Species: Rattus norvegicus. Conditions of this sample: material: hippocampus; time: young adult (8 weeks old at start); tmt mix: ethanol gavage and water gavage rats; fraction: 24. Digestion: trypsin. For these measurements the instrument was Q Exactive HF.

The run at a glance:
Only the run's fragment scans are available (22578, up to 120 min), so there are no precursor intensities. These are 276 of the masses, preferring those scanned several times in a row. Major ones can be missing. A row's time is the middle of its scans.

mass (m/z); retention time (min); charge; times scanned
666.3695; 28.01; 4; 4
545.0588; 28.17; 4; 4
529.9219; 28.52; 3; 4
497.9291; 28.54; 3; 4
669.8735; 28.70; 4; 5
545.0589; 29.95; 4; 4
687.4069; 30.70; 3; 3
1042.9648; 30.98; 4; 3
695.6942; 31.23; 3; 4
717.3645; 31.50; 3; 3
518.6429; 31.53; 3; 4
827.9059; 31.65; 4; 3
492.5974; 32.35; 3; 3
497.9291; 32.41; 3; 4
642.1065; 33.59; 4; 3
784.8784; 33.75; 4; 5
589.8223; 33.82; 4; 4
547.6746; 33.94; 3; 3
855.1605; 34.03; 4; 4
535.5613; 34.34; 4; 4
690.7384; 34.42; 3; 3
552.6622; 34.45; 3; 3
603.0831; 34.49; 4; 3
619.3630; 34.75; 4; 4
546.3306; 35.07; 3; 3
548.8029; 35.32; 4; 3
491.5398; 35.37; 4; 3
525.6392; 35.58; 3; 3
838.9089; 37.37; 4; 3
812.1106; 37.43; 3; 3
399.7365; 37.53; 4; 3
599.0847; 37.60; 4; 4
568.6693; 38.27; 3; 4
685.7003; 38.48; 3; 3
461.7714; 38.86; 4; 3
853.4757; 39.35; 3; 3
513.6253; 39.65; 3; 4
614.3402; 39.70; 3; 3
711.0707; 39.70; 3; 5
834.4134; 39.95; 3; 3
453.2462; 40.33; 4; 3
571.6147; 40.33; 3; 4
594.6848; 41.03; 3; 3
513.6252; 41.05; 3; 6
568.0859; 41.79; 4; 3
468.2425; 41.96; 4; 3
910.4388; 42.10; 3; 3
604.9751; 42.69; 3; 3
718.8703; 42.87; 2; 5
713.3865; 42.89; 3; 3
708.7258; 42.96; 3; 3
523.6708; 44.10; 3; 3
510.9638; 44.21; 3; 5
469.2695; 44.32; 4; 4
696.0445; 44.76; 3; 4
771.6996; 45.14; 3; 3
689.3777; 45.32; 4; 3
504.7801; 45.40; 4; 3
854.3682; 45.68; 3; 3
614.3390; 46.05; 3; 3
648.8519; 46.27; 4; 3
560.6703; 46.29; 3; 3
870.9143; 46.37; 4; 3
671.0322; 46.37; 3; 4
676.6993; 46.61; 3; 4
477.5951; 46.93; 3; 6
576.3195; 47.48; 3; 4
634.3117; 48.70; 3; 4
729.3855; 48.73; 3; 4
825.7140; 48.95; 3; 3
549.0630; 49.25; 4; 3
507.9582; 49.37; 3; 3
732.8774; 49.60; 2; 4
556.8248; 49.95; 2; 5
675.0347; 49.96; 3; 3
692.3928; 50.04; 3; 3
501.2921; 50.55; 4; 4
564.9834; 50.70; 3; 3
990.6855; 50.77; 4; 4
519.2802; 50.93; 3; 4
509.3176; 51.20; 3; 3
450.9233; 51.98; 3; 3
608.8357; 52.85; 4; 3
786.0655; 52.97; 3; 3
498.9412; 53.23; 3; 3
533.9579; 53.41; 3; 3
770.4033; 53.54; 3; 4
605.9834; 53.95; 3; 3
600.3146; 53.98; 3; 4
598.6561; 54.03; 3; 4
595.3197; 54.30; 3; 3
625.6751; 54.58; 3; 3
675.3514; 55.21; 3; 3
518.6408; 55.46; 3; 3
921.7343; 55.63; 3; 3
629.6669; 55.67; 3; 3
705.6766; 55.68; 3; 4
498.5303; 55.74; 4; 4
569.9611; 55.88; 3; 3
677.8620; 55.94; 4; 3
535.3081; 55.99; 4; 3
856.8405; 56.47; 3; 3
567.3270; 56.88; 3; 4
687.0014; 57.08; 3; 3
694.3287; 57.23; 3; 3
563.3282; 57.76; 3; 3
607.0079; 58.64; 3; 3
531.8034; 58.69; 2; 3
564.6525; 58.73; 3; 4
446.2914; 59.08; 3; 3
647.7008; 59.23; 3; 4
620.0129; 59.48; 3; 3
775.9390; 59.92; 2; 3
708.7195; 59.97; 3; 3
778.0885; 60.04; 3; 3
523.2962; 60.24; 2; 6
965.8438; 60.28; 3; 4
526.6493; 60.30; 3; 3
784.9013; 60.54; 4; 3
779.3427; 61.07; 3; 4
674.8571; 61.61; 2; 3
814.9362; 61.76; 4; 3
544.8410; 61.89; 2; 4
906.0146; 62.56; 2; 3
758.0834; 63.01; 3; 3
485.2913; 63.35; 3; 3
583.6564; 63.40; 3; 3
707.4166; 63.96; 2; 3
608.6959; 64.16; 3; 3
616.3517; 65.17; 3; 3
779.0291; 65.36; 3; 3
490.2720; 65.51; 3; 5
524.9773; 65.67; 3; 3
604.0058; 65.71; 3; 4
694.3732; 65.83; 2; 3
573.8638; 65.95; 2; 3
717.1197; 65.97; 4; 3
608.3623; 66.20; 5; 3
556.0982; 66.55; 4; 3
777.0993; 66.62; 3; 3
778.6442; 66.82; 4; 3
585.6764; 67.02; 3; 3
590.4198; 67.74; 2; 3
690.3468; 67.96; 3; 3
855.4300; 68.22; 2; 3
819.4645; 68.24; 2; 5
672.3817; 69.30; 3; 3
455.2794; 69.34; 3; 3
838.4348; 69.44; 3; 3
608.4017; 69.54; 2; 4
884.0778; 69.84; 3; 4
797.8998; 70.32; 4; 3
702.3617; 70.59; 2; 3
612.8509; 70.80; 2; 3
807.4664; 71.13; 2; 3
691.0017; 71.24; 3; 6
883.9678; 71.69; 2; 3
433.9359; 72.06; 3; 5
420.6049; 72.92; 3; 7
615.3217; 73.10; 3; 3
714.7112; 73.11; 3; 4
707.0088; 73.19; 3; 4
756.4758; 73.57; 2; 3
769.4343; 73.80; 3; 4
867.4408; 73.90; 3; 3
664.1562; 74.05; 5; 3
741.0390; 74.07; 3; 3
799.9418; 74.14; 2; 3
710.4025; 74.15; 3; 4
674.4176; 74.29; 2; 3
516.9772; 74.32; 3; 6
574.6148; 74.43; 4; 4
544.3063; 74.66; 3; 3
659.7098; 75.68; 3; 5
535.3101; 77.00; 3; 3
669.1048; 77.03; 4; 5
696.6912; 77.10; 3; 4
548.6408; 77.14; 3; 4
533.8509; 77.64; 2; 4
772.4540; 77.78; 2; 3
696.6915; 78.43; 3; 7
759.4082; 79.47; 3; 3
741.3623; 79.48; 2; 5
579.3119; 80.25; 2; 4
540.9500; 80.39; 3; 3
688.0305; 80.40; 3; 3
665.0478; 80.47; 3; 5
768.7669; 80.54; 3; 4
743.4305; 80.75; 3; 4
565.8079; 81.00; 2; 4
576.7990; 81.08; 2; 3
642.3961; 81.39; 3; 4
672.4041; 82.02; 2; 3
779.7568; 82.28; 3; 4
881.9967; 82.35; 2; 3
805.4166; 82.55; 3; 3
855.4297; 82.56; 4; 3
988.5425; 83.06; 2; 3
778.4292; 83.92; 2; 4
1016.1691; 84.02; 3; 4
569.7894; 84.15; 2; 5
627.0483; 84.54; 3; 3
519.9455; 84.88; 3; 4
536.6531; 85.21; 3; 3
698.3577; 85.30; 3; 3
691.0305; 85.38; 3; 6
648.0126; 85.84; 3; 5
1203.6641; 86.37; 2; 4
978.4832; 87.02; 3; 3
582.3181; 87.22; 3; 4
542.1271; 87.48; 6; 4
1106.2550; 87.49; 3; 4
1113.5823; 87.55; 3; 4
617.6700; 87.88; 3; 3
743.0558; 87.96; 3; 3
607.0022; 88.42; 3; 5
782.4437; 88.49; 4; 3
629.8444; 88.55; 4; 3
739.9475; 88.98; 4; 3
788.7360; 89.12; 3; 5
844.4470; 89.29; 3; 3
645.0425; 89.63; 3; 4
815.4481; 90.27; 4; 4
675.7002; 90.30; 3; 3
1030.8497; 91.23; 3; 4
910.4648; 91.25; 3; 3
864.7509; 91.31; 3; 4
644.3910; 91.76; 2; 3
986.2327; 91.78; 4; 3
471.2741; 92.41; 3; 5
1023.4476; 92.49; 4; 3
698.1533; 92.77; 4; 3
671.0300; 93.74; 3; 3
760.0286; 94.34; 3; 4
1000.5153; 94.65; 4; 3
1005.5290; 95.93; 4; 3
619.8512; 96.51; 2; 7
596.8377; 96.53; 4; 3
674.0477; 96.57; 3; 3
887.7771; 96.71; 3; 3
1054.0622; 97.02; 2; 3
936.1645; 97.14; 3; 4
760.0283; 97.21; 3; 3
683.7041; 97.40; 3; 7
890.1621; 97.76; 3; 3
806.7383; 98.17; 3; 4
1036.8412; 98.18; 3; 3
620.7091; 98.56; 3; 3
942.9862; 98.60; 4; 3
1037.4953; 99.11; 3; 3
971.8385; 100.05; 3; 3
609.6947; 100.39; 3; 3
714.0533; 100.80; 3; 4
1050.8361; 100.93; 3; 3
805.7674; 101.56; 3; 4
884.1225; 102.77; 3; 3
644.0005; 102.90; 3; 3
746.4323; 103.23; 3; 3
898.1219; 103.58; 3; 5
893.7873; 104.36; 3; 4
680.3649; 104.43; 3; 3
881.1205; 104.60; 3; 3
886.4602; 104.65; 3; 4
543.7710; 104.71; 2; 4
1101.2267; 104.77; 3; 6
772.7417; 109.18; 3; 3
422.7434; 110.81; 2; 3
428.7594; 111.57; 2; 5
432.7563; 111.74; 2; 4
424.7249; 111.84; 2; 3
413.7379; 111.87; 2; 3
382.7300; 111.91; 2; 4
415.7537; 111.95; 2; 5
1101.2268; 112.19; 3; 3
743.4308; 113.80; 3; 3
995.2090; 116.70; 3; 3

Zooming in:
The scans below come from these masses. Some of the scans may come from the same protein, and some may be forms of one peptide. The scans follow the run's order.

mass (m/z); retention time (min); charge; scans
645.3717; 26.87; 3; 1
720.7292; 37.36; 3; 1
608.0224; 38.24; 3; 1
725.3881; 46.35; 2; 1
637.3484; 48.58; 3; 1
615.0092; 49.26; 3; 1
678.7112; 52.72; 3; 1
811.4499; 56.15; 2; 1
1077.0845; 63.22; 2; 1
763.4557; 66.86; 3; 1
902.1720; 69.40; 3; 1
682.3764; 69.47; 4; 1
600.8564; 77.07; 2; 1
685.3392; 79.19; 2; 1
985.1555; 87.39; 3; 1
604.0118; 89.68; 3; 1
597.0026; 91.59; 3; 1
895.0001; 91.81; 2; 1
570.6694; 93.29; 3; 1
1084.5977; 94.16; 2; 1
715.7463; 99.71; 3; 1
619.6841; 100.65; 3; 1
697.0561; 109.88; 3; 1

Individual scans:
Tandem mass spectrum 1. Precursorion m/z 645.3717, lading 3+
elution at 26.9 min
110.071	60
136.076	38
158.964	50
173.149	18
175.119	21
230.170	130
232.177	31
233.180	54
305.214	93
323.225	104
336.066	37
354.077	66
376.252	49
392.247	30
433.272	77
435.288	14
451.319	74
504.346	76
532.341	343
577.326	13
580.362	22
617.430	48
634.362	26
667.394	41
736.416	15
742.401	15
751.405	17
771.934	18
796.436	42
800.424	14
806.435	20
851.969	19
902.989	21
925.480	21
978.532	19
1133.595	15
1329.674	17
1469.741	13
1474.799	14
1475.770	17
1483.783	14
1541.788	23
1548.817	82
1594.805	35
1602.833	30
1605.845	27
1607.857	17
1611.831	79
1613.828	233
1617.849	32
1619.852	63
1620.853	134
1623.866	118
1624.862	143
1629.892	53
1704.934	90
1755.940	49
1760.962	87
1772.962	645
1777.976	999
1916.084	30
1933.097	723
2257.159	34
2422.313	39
Putative peptide: [TMTpro]-SANK[TMTpro]EESEK[TMTpro] (prob. 0.90)
Peak identities: 451.319 y1+, 580.362 y2+, 667.394 y3+, 796.436 y4+, 925.480 y5+, 736.416 y7++, 771.934 y8++, 392.247 b1+, 577.326 b3+, 634.362 b6++, 1483.783 b8+, 742.401 b8++, 435.288 a2+, 305.214 intact tag

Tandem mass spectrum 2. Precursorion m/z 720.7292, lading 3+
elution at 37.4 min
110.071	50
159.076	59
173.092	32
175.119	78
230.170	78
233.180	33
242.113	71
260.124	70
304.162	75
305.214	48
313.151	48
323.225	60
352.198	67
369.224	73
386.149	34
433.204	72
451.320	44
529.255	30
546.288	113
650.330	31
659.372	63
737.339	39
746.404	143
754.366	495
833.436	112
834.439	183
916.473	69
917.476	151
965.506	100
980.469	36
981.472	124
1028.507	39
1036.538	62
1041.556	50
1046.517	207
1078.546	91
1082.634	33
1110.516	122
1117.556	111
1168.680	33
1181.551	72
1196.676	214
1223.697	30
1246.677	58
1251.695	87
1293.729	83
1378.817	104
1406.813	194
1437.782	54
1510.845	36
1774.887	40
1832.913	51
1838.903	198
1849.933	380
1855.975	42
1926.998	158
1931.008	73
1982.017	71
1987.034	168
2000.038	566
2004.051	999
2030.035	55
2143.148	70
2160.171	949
Putative peptide: [TMTpro]-SEEK[TMTpro]NPIPQC[Carbamidomethyl]PPR (prob. 0.99)
Peak identities: 175.119 y1+, 369.224 y3+, 529.255 y4+, 754.366 y6+, 1078.546 y9+, 1510.845 y10+, 650.330 b3+, 1082.634 b4+, 1196.676 b5+, 1293.729 b6+, 1406.813 b7+, 352.198 y3-NH3+, 737.339 y6-NH3+, 1168.680 a5+, 1378.817 a7+, 2160.171 p+, 305.214 intact tag

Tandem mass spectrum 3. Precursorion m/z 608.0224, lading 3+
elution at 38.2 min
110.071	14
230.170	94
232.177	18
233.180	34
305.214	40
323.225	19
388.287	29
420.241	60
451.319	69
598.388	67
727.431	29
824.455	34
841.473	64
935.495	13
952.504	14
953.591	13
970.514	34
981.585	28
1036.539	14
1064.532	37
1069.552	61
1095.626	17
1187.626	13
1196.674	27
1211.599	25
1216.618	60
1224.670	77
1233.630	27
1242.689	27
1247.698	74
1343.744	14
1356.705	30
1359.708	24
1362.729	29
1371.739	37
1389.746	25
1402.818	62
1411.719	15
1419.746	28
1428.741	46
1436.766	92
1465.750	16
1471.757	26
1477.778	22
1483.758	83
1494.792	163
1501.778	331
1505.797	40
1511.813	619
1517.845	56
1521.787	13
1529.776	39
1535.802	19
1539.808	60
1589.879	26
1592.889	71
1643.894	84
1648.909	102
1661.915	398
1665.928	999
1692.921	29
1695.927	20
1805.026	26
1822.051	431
Putative peptide: [TMTpro]-DK[TMTpro]ENEFK[TMTpro] (prob. 0.90)
Peak identities: 451.319 y1+, 598.388 y2+, 727.431 y3+, 841.473 y4+, 970.514 y5+, 1402.818 y6+, 420.241 b1+, 981.585 b3+, 1095.626 b4+, 1224.670 b5+, 1371.739 b6+, 952.504 y5-H2O+, 953.591 a3+, 1196.674 a5+, 1343.744 a6+, 1822.051 p+, 305.214 intact tag

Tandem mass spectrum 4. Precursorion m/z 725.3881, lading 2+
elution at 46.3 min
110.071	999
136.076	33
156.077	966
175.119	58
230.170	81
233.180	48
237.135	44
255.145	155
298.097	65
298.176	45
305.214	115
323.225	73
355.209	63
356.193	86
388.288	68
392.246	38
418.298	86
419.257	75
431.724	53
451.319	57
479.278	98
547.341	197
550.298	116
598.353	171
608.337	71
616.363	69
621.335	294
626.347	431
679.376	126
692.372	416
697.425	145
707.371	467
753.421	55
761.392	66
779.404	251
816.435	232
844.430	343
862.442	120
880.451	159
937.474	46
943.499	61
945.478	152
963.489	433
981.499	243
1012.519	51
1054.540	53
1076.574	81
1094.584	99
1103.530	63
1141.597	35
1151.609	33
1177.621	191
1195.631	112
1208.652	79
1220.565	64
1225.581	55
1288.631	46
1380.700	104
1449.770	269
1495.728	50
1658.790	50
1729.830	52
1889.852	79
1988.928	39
Putative peptide: [TMTpro]-NMAASTTITVH (prob. 0.99)
Peak identities: 156.077 y1+, 255.145 y2+, 356.193 y3+, 419.257 b1+, 550.298 b2+, 621.335 b3+, 692.372 b4+, 779.404 b5+, 880.451 b6+, 981.499 b7+, 1094.584 b8+, 1195.631 b9+, 237.135 y2-H2O+, 761.392 b5-H2O+, 862.442 b6-H2O+, 963.489 b7-H2O+, 1076.574 b8-H2O+, 1177.621 b9-H2O+, 1449.770 p+, 110.071 imm H, 305.214 intact tag

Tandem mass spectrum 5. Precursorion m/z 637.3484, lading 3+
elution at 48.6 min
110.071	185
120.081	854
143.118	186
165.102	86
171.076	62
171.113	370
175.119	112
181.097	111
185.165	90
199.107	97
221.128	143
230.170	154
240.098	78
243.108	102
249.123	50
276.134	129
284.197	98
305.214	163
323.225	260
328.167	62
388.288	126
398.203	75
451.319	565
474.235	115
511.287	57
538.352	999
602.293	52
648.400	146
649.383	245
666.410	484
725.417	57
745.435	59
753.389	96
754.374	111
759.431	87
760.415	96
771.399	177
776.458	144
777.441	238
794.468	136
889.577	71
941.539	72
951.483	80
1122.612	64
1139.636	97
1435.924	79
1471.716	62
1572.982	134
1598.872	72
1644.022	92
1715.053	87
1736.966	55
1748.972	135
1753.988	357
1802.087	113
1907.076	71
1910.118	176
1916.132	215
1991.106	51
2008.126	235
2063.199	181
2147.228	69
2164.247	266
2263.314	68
Putative peptide: LGTSGLNQPTFQQSK[TMTpro] (prob. 0.99)
Peak identities: 451.319 y1+, 538.352 y2+, 666.410 y3+, 794.468 y4+, 941.539 y5+, 1139.636 y7+, 171.113 b2+, 771.399 b8+, 648.400 y3-H2O+, 649.383 y3-NH3+, 776.458 y4-H2O+, 777.441 y4-NH3+, 1122.612 y7-NH3+, 398.203 b5-H2O+, 511.287 b6-H2O+, 753.389 b8-H2O+, 754.374 b8-NH3+, 951.483 b10-H2O+, 143.118 a2+, 181.097 PT-H2O internal, 199.107 PT internal, 221.128 TF-CO internal, 243.108 NQ internal, 249.123 TF internal, 276.134 FQ internal, 474.235 QPTF internal, 602.293 PTFQQ internal, 120.081 imm F, 305.214 intact tag

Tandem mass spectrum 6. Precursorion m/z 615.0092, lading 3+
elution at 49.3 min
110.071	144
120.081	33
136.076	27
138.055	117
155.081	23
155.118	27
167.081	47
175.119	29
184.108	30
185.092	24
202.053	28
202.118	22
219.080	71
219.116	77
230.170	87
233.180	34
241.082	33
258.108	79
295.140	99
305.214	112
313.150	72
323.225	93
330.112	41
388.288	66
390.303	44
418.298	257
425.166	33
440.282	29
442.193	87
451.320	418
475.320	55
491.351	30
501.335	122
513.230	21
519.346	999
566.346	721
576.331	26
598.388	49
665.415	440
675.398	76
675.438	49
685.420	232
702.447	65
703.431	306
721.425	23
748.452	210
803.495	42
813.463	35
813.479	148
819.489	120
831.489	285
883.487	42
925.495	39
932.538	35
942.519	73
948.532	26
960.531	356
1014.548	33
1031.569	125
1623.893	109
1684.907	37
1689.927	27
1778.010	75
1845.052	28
Putative peptide: [TMTpro]-LTPSQEAM[Oxidation]VDK[TMTpro] (prob. 0.99)
Peak identities: 451.320 y1+, 566.346 y2+, 665.415 y3+, 883.487 y5+, 418.298 b1+, 519.346 b2+, 703.431 b4+, 831.489 b5+, 960.531 b6+, 1031.569 b7+, 748.452 y4-CH4SO+, 819.489 y5-CH4SO+, 948.532 y6-CH4SO+, 501.335 b2-H2O+, 598.388 b3-H2O+, 685.420 b4-H2O+, 813.479 b5-H2O+, 942.519 b6-H2O+, 1014.548 b7-NH3+, 390.303 a1+, 491.351 a2+, 675.438 a4+, 803.495 a5+, 932.538 a6+, 167.081 PS-H2O internal, 185.092 PS internal, 219.080 AM[Oxidation] internal, 258.108 QE internal, 295.140 PSQ-H2O internal, 313.150 PSQ internal, 442.193 PSQE internal, 513.230 PSQEA internal, 305.214 intact tag

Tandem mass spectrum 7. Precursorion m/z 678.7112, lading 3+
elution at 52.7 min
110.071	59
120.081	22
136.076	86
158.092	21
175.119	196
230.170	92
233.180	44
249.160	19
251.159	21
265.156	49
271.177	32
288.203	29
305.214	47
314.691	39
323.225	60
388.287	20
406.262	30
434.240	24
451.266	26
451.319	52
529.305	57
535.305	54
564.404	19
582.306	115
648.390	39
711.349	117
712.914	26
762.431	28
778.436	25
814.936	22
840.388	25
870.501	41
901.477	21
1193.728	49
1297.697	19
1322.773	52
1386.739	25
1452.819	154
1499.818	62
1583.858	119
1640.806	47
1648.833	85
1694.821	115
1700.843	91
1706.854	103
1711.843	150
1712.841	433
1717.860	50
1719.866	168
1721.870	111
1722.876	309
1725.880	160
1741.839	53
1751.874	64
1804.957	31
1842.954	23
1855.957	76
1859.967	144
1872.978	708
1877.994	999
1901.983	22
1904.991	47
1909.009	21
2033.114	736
Putative peptide: [TMTpro]-TELNK[TMTpro]EEMYIR (prob. 0.99)
Peak identities: 175.119 y1+, 288.203 y2+, 451.266 y3+, 582.306 y4+, 711.349 y5+, 840.388 y6+, 1386.739 y8+, 1499.818 y9+, 814.936 y10++, 406.262 b1+, 535.305 b2+, 648.390 b3+, 762.431 b4+, 1452.819 b7+, 1583.858 b8+, 158.092 y1-NH3+, 271.177 y2-NH3+, 434.240 y3-NH3+, 136.076 imm Y, 305.214 intact tag

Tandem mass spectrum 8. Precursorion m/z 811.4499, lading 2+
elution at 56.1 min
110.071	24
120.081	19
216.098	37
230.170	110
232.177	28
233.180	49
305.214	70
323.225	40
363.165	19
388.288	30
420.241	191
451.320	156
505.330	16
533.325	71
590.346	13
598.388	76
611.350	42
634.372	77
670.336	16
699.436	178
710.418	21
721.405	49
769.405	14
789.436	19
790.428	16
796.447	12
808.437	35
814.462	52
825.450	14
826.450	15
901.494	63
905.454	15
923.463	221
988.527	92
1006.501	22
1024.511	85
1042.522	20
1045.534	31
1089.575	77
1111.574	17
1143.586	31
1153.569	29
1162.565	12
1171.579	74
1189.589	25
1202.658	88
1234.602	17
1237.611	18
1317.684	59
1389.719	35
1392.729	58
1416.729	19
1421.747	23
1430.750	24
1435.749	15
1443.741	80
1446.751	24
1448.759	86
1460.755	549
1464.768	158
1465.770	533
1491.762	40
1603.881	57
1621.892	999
Putative peptide: [TMTpro]-DLTSSDTFK[TMTpro] (prob. 0.99)
Peak identities: 451.320 y1+, 598.388 y2+, 699.436 y3+, 814.462 y4+, 901.494 y5+, 988.527 y6+, 1089.575 y7+, 1202.658 y8+, 420.241 b1+, 533.325 b2+, 634.372 b3+, 721.405 b4+, 808.437 b5+, 923.463 b6+, 1024.511 b7+, 1171.579 b8+, 796.447 y4-H2O+, 790.428 b5-H2O+, 905.454 b6-H2O+, 1006.501 b7-H2O+, 1153.569 b8-H2O+, 505.330 a2+, 1143.586 a8+, 1621.892 p+, 120.081 imm F, 305.214 intact tag

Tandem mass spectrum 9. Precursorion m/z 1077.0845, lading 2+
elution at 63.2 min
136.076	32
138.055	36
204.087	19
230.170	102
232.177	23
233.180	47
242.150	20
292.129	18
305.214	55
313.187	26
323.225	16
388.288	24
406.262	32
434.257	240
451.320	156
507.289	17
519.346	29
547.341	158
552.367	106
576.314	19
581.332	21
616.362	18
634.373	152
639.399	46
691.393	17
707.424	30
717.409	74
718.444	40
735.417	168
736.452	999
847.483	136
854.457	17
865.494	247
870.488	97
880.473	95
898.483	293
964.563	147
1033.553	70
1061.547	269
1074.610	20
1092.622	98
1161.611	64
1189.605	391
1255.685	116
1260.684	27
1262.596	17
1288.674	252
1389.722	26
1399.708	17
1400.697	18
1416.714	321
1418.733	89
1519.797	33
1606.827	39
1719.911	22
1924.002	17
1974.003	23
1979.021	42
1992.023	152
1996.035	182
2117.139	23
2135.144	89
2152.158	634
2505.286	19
Putative peptide: [TMTpro]-ELSTYYQVEPSTK[TMTpro] (prob. 0.99)
Peak identities: 451.320 y1+, 552.367 y2+, 639.399 y3+, 736.452 y4+, 865.494 y5+, 964.563 y6+, 1092.622 y7+, 1255.685 y8+, 1519.797 y10+, 1606.827 y11+, 1719.911 y12+, 434.257 b1+, 547.341 b2+, 634.373 b3+, 735.417 b4+, 898.483 b5+, 1061.547 b6+, 1189.605 b7+, 1288.674 b8+, 718.444 y4-H2O+, 847.483 y5-H2O+, 1074.610 y7-H2O+, 616.362 b3-H2O+, 717.409 b4-H2O+, 880.473 b5-H2O+, 1399.708 b9-H2O+, 1400.697 b9-NH3+, 406.262 a1+, 519.346 a2+, 707.424 a4+, 870.488 a5+, 1033.553 a6+, 1161.611 a7+, 1260.684 a8+, 292.129 YQ internal, 136.076 imm Y, 305.214 intact tag

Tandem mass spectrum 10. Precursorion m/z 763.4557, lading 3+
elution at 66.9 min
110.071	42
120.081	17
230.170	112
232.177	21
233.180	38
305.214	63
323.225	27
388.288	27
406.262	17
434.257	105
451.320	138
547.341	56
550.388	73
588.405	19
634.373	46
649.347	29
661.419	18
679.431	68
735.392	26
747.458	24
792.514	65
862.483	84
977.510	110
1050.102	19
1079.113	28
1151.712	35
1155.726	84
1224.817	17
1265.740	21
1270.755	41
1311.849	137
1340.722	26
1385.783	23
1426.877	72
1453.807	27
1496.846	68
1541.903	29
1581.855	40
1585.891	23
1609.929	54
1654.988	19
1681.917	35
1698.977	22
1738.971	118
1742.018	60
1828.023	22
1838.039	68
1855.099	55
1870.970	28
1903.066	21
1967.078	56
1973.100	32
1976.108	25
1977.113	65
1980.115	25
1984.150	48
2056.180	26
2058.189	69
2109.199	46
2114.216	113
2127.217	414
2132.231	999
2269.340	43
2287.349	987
Putative peptide: [TMTpro]-EISIDDSK[TMTpro]LEVK[TMTpro] (prob. 0.99)
Peak identities: 451.320 y1+, 550.388 y2+, 679.431 y3+, 792.514 y4+, 1224.817 y5+, 1311.849 y6+, 1426.877 y7+, 1541.903 y8+, 1654.988 y9+, 1742.018 y10+, 1855.099 y11+, 434.257 b1+, 547.341 b2+, 634.373 b3+, 747.458 b4+, 862.483 b5+, 977.510 b6+, 1496.846 b8+, 1609.929 b9+, 1738.971 b10+, 1838.039 b11+, 661.419 y3-H2O+, 406.262 a1+, 305.214 intact tag

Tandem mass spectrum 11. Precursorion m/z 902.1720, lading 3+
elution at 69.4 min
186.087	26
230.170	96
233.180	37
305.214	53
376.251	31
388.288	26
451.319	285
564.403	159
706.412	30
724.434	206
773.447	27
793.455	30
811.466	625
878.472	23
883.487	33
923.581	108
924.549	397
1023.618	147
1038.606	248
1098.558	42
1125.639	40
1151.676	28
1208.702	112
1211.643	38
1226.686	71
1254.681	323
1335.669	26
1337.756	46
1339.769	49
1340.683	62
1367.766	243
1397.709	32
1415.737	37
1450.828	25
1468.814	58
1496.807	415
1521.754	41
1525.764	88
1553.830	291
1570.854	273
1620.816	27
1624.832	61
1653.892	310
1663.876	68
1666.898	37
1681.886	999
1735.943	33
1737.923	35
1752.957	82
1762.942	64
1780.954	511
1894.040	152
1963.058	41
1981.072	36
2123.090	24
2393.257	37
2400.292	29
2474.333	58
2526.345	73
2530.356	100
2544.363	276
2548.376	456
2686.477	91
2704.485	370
Putative peptide: [TMTpro]-AK[TMTpro]DDSELEGQVISC[Carbamidomethyl]LK[TMTpro] (prob. 0.99)
Peak identities: 451.319 y1+, 564.403 y2+, 724.434 y3+, 811.466 y4+, 924.549 y5+, 1023.618 y6+, 1151.676 y7+, 1208.702 y8+, 1450.828 y10+, 1666.898 y12+, 376.251 b1+, 923.581 b3+, 1038.606 b4+, 1125.639 b5+, 1254.681 b6+, 1367.766 b7+, 1496.807 b8+, 1553.830 b9+, 1681.886 b10+, 1780.954 b11+, 1894.040 b12+, 1981.072 b13+, 793.455 y4-H2O+, 1663.876 b10-H2O+, 1762.942 b11-H2O+, 1963.058 b13-H2O+, 2123.090 b14-H2O+, 1226.686 a6+, 1339.769 a7+, 1468.814 a8+, 1653.892 a10+, 1752.957 a11+, 2704.485 p+, 186.087 GQ internal, 305.214 intact tag

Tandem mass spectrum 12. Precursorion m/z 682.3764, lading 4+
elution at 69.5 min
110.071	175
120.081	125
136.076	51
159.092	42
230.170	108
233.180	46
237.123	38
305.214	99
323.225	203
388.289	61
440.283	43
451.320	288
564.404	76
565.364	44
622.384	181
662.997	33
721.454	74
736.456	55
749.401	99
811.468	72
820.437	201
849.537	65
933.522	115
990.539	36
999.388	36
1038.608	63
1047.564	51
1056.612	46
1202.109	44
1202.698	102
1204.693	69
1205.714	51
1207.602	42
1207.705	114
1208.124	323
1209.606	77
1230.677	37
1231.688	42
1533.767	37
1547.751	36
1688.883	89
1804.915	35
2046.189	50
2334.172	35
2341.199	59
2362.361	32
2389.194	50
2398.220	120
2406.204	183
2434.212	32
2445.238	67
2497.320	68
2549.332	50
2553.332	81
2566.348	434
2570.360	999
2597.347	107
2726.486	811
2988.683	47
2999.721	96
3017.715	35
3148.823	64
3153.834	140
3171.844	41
Putative peptide: [TMTpro]-AK[TMTpro]DDSELEGQVISC[Carbamidomethyl]LK[TMTpro] and a sodium ion in place of a proton (+21.982 Da), position not fixed by the fragments (prob. 0.40); or none of these (prob. 0.60)
Peak identities: 451.320 y1+, 564.404 y2+, 811.468 y4+, 1688.883 y12+, 1038.608 b4+, 2726.486 p+, 305.214 intact tag

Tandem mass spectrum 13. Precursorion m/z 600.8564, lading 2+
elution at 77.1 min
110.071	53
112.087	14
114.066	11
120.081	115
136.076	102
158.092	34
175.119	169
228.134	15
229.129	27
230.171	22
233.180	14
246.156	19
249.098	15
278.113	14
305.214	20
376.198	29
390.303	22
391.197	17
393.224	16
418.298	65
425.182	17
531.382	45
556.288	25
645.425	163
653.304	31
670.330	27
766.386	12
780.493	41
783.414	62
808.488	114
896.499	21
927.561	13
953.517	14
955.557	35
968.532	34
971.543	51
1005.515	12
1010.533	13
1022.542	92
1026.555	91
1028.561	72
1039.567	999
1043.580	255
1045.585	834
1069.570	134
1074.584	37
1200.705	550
Putative peptide: [TMTpro]-LLNYFAR (prob. 0.99)
Peak identities: 175.119 y1+, 246.156 y2+, 393.224 y3+, 556.288 y4+, 670.330 y5+, 783.414 y6+, 418.298 b1+, 531.382 b2+, 645.425 b3+, 808.488 b4+, 955.557 b5+, 158.092 y1-NH3+, 229.129 y2-NH3+, 376.198 y3-NH3+, 653.304 y5-NH3+, 766.386 y6-NH3+, 390.303 a1+, 780.493 a4+, 927.561 a5+, 1200.705 p+, 391.197 LNY internal, 425.182 NYF internal, 112.087 imm R-NH3, 120.081 imm F, 136.076 imm Y, 305.214 intact tag

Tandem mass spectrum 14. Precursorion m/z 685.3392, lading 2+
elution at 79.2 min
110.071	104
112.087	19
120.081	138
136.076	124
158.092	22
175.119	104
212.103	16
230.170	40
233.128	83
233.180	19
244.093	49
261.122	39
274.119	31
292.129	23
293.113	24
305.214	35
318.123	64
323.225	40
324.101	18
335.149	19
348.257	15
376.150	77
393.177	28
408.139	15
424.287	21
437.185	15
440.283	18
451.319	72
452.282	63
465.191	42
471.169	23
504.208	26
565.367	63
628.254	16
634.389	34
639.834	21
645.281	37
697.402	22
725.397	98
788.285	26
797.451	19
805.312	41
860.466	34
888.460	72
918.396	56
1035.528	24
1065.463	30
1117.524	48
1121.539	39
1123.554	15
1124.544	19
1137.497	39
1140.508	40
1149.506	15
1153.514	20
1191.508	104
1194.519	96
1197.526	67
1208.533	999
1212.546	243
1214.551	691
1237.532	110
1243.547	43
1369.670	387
Putative peptide: [TMTpro]-FLC[Carbamidomethyl]YFC[Carbamidomethyl]R (prob. 0.99)
Peak identities: 175.119 y1+, 335.149 y2+, 645.281 y4+, 805.312 y5+, 918.396 y6+, 452.282 b1+, 565.367 b2+, 725.397 b3+, 888.460 b4+, 1035.528 b5+, 158.092 y1-NH3+, 318.123 y2-NH3+, 465.191 y3-NH3+, 628.254 y4-NH3+, 788.285 y5-NH3+, 424.287 a1+, 697.402 a3+, 860.466 a4+, 1369.670 p+, 437.185 LC[Carbamidomethyl]Y internal, 471.169 C[Carbamidomethyl]YF internal, 112.087 imm R-NH3, 120.081 imm F, 136.076 imm Y, 305.214 intact tag

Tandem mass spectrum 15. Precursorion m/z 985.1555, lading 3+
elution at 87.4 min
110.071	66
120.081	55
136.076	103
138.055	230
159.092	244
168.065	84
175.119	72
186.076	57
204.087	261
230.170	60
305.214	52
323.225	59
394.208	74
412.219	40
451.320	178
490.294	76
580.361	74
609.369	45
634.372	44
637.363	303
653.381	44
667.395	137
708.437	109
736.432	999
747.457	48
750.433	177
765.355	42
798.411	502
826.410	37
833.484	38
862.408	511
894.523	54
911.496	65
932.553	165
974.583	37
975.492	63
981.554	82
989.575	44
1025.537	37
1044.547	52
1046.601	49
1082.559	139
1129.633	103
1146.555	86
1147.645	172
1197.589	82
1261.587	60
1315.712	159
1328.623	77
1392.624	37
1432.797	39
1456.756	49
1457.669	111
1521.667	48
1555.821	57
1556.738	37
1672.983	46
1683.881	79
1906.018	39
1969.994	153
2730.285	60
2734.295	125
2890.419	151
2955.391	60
Putative peptide: [TMTpro]-GQFVPVGGTWVEMDGNLPSGEAM[Oxidation]VR (prob. 0.99)
Peak identities: 175.119 y1+, 765.355 y7+, 862.408 y8+, 975.492 y9+, 1146.555 y11+, 1261.587 y12+, 1392.624 y13+, 1521.667 y14+, 490.294 b2+, 637.363 b3+, 736.432 b4+, 833.484 b5+, 932.553 b6+, 989.575 b7+, 1046.601 b8+, 1147.645 b9+, 1432.797 b11+, 798.411 y8-CH4SO+, 911.496 y9-CH4SO+, 1025.537 y10-CH4SO+, 1082.559 y11-CH4SO+, 1197.589 y12-CH4SO+, 1328.623 y13-CH4SO+, 1457.669 y14-CH4SO+, 1556.738 y15-CH4SO+, 1129.633 b9-H2O+, 1315.712 b10-H2O+, 609.369 a3+, 708.437 a4+, 412.219 NLPS internal, 120.081 imm F, 159.092 imm W, 305.214 intact tag

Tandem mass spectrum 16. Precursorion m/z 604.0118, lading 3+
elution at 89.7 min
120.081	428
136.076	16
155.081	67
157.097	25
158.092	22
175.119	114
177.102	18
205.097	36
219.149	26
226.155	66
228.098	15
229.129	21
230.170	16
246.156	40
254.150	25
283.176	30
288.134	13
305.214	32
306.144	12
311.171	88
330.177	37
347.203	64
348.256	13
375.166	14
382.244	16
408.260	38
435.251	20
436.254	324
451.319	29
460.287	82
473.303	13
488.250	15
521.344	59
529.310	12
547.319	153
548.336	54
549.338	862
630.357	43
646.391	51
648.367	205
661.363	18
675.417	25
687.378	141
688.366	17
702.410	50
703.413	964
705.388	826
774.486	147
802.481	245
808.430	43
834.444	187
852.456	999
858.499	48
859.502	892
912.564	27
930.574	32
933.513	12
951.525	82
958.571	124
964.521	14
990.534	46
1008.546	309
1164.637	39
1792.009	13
Putative peptide: [TMTpro]-MLPGVGVFGTSLTAR (prob. 0.99)
Peak identities: 175.119 y1+, 246.156 y2+, 347.203 y3+, 460.287 y4+, 547.319 y5+, 648.367 y6+, 705.388 y7+, 852.456 y8+, 951.525 y9+, 1008.546 y10+, 1164.637 y12+, 436.254 b1+, 549.338 b2+, 646.391 b3+, 703.413 b4+, 802.481 b5+, 859.502 b6+, 958.571 b7+, 158.092 y1-NH3+, 229.129 y2-NH3+, 330.177 y3-NH3+, 529.310 y5-H2O+, 630.357 y6-H2O+, 687.378 y7-H2O+, 688.366 y7-NH3+, 834.444 y8-H2O+, 933.513 y9-H2O+, 990.534 y10-H2O+, 408.260 a1+, 521.344 a2+, 675.417 a4+, 774.486 a5+, 930.574 a7+, 155.081 PG internal, 157.097 GV internal, 177.102 FG-CO internal, 205.097 FG internal, 254.150 PGV internal, 288.134 FGT-H2O internal, 306.144 FGT internal, 311.171 PGVG internal, 120.081 imm F, 305.214 intact tag

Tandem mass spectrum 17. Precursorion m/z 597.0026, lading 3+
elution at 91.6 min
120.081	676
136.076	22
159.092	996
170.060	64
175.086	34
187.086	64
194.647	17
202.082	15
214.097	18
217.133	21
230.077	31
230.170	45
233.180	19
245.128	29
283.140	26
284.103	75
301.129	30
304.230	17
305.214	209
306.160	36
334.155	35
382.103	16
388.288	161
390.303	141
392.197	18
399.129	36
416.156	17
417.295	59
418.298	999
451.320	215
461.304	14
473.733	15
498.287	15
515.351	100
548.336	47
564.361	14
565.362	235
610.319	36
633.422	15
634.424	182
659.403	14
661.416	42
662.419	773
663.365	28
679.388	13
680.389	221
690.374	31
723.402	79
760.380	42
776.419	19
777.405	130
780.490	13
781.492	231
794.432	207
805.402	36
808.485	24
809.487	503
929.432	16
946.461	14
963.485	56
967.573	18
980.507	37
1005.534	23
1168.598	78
Putative peptide: [TMTpro]-LPFFWNDNK[TMTpro] (prob. 0.99)
Peak identities: 451.320 y1+, 565.362 y2+, 680.389 y3+, 794.432 y4+, 980.507 y5+, 418.298 b1+, 515.351 b2+, 662.419 b3+, 809.487 b4+, 548.336 y2-NH3+, 663.365 y3-NH3+, 776.419 y4-H2O+, 777.405 y4-NH3+, 963.485 y5-NH3+, 390.303 a1+, 634.424 a3+, 781.492 a4+, 202.082 ND-CO internal, 217.133 PF-CO internal, 230.077 ND internal, 245.128 PF internal, 301.129 WN internal, 306.160 FW-CO internal, 334.155 FW internal, 392.197 PFF internal, 416.156 WND internal, 120.081 imm F, 159.092 imm W, 305.214 intact tag

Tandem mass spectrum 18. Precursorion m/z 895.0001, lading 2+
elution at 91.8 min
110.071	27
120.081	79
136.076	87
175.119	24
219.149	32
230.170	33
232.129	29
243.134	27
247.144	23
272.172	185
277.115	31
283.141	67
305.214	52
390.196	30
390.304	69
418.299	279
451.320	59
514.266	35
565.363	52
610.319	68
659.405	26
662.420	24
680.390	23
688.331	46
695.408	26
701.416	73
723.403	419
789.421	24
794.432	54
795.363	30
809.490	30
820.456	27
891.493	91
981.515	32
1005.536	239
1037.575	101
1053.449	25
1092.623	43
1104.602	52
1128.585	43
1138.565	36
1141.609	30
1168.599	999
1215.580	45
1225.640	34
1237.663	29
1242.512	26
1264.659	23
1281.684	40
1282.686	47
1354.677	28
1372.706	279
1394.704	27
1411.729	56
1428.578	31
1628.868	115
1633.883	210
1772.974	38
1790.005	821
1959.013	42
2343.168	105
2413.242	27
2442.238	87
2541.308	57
The same neutral mass as scan 17, at another charge and at about the same time. The peaks in common include that scan's b1+, b3+, b4+, y1+, y2+, y3+ and y4+.
Putative peptide: [TMTpro]-LPFFWNDNK[TMTpro] (prob. 0.90)
Peak identities: 451.320 y1+, 565.363 y2+, 680.390 y3+, 794.432 y4+, 418.299 b1+, 662.420 b3+, 809.490 b4+, 1354.677 y8-NH3+, 390.304 a1+, 120.081 imm F, 305.214 intact tag

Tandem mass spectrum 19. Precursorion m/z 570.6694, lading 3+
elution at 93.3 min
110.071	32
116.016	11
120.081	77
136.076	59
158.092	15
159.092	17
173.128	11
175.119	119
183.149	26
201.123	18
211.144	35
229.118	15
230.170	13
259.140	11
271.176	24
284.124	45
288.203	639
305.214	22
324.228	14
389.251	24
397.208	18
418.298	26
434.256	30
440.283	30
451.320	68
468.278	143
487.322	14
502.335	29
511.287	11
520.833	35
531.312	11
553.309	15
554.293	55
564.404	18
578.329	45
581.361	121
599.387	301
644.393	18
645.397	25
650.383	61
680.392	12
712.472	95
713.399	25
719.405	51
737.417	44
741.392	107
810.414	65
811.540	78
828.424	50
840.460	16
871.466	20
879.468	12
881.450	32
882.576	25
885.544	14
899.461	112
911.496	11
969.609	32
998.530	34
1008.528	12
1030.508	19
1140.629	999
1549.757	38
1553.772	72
Putative peptide: [TMTpro]-YLC[Carbamidomethyl]SAVLPLLTR (prob. 0.99)
Peak identities: 175.119 y1+, 389.251 y3+, 502.335 y4+, 599.387 y5+, 712.472 y6+, 811.540 y7+, 882.576 y8+, 969.609 y9+, 468.278 b1+, 581.361 b2+, 741.392 b3+, 828.424 b4+, 899.461 b5+, 998.530 b6+, 158.092 y1-NH3+, 259.140 y2-NH3+, 810.414 b4-H2O+, 881.450 b5-H2O+, 440.283 a1+, 713.399 a3+, 871.466 a5+, 324.228 LPL internal, 136.076 imm Y, 305.214 intact tag

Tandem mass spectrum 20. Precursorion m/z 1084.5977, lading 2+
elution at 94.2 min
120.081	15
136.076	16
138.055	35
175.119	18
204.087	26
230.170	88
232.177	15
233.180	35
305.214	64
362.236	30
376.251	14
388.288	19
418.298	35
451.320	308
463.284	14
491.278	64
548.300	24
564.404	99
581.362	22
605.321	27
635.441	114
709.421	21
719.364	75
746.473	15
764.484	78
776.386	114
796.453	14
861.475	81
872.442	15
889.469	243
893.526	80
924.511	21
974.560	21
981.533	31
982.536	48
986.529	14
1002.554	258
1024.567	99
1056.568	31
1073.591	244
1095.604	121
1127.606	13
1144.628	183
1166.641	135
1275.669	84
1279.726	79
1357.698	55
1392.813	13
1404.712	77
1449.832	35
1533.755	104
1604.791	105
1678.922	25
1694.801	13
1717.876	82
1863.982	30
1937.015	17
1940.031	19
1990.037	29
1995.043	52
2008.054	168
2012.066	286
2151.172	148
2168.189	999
Putative peptide: [TMTpro]-GEGGNGLLAAMEEAIK[TMTpro] (prob. 0.99)
Peak identities: 451.320 y1+, 564.404 y2+, 635.441 y3+, 764.484 y4+, 893.526 y5+, 1024.567 y6+, 1095.604 y7+, 1166.641 y8+, 1279.726 y9+, 1392.813 y10+, 1449.832 y11+, 362.236 b1+, 491.278 b2+, 548.300 b3+, 605.321 b4+, 719.364 b5+, 776.386 b6+, 889.469 b7+, 1002.554 b8+, 1073.591 b9+, 1144.628 b10+, 1275.669 b11+, 1404.712 b12+, 1533.755 b13+, 1604.791 b14+, 1717.876 b15+, 746.473 y4-H2O+, 872.442 b7-NH3+, 1056.568 b9-NH3+, 1127.606 b10-NH3+, 463.284 a2+, 861.475 a7+, 974.560 a8+, 2168.189 p+, 305.214 intact tag

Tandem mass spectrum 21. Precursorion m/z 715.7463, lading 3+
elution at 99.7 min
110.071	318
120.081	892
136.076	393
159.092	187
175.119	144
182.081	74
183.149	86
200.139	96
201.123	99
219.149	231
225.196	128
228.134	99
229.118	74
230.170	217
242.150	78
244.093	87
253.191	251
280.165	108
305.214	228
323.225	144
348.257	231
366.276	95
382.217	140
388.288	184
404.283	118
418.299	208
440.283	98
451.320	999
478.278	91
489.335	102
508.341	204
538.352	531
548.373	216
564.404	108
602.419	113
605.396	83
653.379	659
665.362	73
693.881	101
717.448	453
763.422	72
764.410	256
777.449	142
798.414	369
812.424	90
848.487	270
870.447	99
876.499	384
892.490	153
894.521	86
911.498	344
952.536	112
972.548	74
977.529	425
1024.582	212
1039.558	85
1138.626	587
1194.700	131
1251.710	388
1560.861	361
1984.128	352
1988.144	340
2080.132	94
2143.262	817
Putative peptide: VFDSLVHIINLLQDSK[TMTpro] (prob. 0.99)
Peak identities: 451.320 y1+, 538.352 y2+, 653.379 y3+, 894.521 y5+, 798.414 b7+, 911.498 b8+, 1024.582 b9+, 1138.626 b10+, 1251.710 b11+, 763.422 y4-H2O+, 764.410 y4-NH3+, 382.217 y4-H2O++, 219.149 a2+, 200.139 IN-CO internal, 201.123 SL internal, 228.134 IN internal, 242.150 LQ internal, 244.093 QD internal, 478.278 HIIN internal, 110.071 imm H, 120.081 imm F, 305.214 intact tag

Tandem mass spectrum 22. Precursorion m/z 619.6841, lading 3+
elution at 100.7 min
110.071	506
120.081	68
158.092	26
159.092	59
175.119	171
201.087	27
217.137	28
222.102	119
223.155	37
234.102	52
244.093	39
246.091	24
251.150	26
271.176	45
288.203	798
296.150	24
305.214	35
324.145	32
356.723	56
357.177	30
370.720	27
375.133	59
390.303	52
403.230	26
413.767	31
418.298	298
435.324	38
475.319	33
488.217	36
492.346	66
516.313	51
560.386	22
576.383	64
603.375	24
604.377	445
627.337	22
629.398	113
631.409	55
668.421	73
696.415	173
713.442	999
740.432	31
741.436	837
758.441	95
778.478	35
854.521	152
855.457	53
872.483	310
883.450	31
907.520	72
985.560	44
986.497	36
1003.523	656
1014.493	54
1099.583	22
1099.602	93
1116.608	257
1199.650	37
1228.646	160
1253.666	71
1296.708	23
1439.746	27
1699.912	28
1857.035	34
Putative peptide: [TMTpro]-LWHIMNEILDLR (prob. 0.99)
Peak identities: 175.119 y1+, 288.203 y2+, 403.230 y3+, 516.313 y4+, 629.398 y5+, 758.441 y6+, 872.483 y7+, 1003.523 y8+, 1116.608 y9+, 1253.666 y10+, 627.337 y10++, 1439.746 y11+, 418.298 b1+, 604.377 b2+, 741.436 b3+, 854.521 b4+, 985.560 b5+, 1099.602 b6+, 1228.646 b7+, 158.092 y1-NH3+, 271.176 y2-NH3+, 740.432 y6-H2O+, 370.720 y6-H2O++, 855.457 y7-NH3+, 986.497 y8-NH3+, 1099.583 y9-NH3+, 390.303 a1+, 576.383 a2+, 713.442 a3+, 1857.035 p+, 223.155 HI-CO internal, 244.093 NE internal, 246.091 MN internal, 251.150 HI internal, 296.150 WH-CO internal, 324.145 WH internal, 357.177 NEI internal, 375.133 MNE internal, 488.217 IMNE internal, 110.071 imm H, 159.092 imm W, 305.214 intact tag

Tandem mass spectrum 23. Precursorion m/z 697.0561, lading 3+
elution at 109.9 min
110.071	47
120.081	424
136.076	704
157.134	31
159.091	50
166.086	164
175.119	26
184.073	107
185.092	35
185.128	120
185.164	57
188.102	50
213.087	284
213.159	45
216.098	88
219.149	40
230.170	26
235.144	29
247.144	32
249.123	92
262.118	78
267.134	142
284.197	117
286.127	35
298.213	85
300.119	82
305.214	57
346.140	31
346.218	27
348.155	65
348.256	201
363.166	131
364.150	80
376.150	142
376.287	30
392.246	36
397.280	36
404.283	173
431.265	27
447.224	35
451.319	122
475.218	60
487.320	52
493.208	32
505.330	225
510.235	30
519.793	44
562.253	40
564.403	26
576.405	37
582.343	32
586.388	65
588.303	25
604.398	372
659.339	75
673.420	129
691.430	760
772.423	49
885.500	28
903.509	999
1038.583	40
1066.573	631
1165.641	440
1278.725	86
Putative peptide: [TMTpro]-VTVSPDYVIALVFNTF (prob. 0.99)
Peak identities: 166.086 y1+, 267.134 y2+, 404.283 b1+, 505.330 b2+, 604.398 b3+, 691.430 b4+, 903.509 b6+, 1066.573 b7+, 1165.641 b8+, 1278.725 b9+, 249.123 y2-H2O+, 363.166 y3-H2O+, 364.150 y3-NH3+, 510.235 y4-H2O+, 487.320 b2-H2O+, 586.388 b3-H2O+, 673.420 b4-H2O+, 885.500 b6-H2O+, 376.287 a1+, 576.405 a3+, 1038.583 a7+, 157.134 IA-CO internal, 185.092 SP internal, 185.128 IA internal, 185.164 VI-CO internal, 188.102 NT-CO internal, 213.087 PD internal, 213.159 VI internal, 216.098 NT internal, 219.149 VF-CO internal, 247.144 VF internal, 262.118 FN internal, 284.197 VIA internal, 298.213 IAL internal, 300.119 SPD internal, 376.150 PDY internal, 397.280 VIAL internal, 431.265 ALVF internal, 475.218 PDYV internal, 588.303 PDYVI internal, 659.339 PDYVIA internal, 120.081 imm F, 136.076 imm Y, 305.214 intact tag

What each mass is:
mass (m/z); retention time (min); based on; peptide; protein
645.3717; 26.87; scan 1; [TMTpro]-SANK[TMTpro]EESEK[TMTpro]; Ryr2
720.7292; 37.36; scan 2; [TMTpro]-SEEK[TMTpro]NPIPQC[Carbamidomethyl]PPR; a variant or close relative of Ryr2
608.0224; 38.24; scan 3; [TMTpro]-DK[TMTpro]ENEFK[TMTpro]; Dock4
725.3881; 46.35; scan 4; [TMTpro]-NMAASTTITVH; Alcam
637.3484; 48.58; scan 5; LGTSGLNQPTFQQSK[TMTpro]; Cnot1
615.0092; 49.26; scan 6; [TMTpro]-LTPSQEAM[Oxidation]VDK[TMTpro]; Ryr2
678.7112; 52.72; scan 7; [TMTpro]-TELNK[TMTpro]EEMYIR; Dock4
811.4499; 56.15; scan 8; [TMTpro]-DLTSSDTFK[TMTpro]; Ryr2
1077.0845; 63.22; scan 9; [TMTpro]-ELSTYYQVEPSTK[TMTpro]; Ryr2
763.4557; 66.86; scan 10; [TMTpro]-EISIDDSK[TMTpro]LEVK[TMTpro]; Ryr2
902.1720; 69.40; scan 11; [TMTpro]-AK[TMTpro]DDSELEGQVISC[Carbamidomethyl]LK[TMTpro]; Glg1
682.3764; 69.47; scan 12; [TMTpro]-AK[TMTpro]DDSELEGQVISC[Carbamidomethyl]LK[TMTpro], carrying a sodium ion in place of a proton (+21.982 Da) at an undetermined site (only a guess); Glg1, if the peptide is right
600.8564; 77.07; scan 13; [TMTpro]-LLNYFAR; Ryr2
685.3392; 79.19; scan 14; [TMTpro]-FLC[Carbamidomethyl]YFC[Carbamidomethyl]R; Ryr2 (or a close relative)
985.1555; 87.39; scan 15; [TMTpro]-GQFVPVGGTWVEMDGNLPSGEAM[Oxidation]VR; Man2c1
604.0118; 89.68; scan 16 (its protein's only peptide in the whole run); [TMTpro]-MLPGVGVFGTSLTAR; Gfod1 (rests on one peptide)
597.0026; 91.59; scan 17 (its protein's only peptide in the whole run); [TMTpro]-LPFFWNDNK[TMTpro]; Cpm (rests on one peptide)
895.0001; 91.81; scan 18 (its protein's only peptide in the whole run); [TMTpro]-LPFFWNDNK[TMTpro]; Cpm (rests on one peptide)
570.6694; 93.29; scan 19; [TMTpro]-YLC[Carbamidomethyl]SAVLPLLTR; a variant or close relative of Ryr2
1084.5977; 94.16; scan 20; [TMTpro]-GEGGNGLLAAMEEAIK[TMTpro]; Ryr2
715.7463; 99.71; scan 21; VFDSLVHIINLLQDSK[TMTpro]; Dock4
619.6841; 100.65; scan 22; [TMTpro]-LWHIMNEILDLR; Dock4
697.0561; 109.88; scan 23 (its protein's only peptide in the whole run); [TMTpro]-VTVSPDYVIALVFNTF; Csmd2 (rests on one peptide)

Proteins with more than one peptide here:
- Scans 1, 2, 6, 8, 9, 10, 13, 14, 19 and 20: 10 peptides of Ryanodine receptor 2 (Ryr2, B0LPN4) or of its close relatives.
- Scans 3, 7, 21 and 22: 4 peptides of Dedicator of cytokinesis protein 4 (Dock4, A0A8I5ZNR8). These scans cover residues 115-126, 638-653, 1200-1210 and 1437-1443 of its 1978 residues.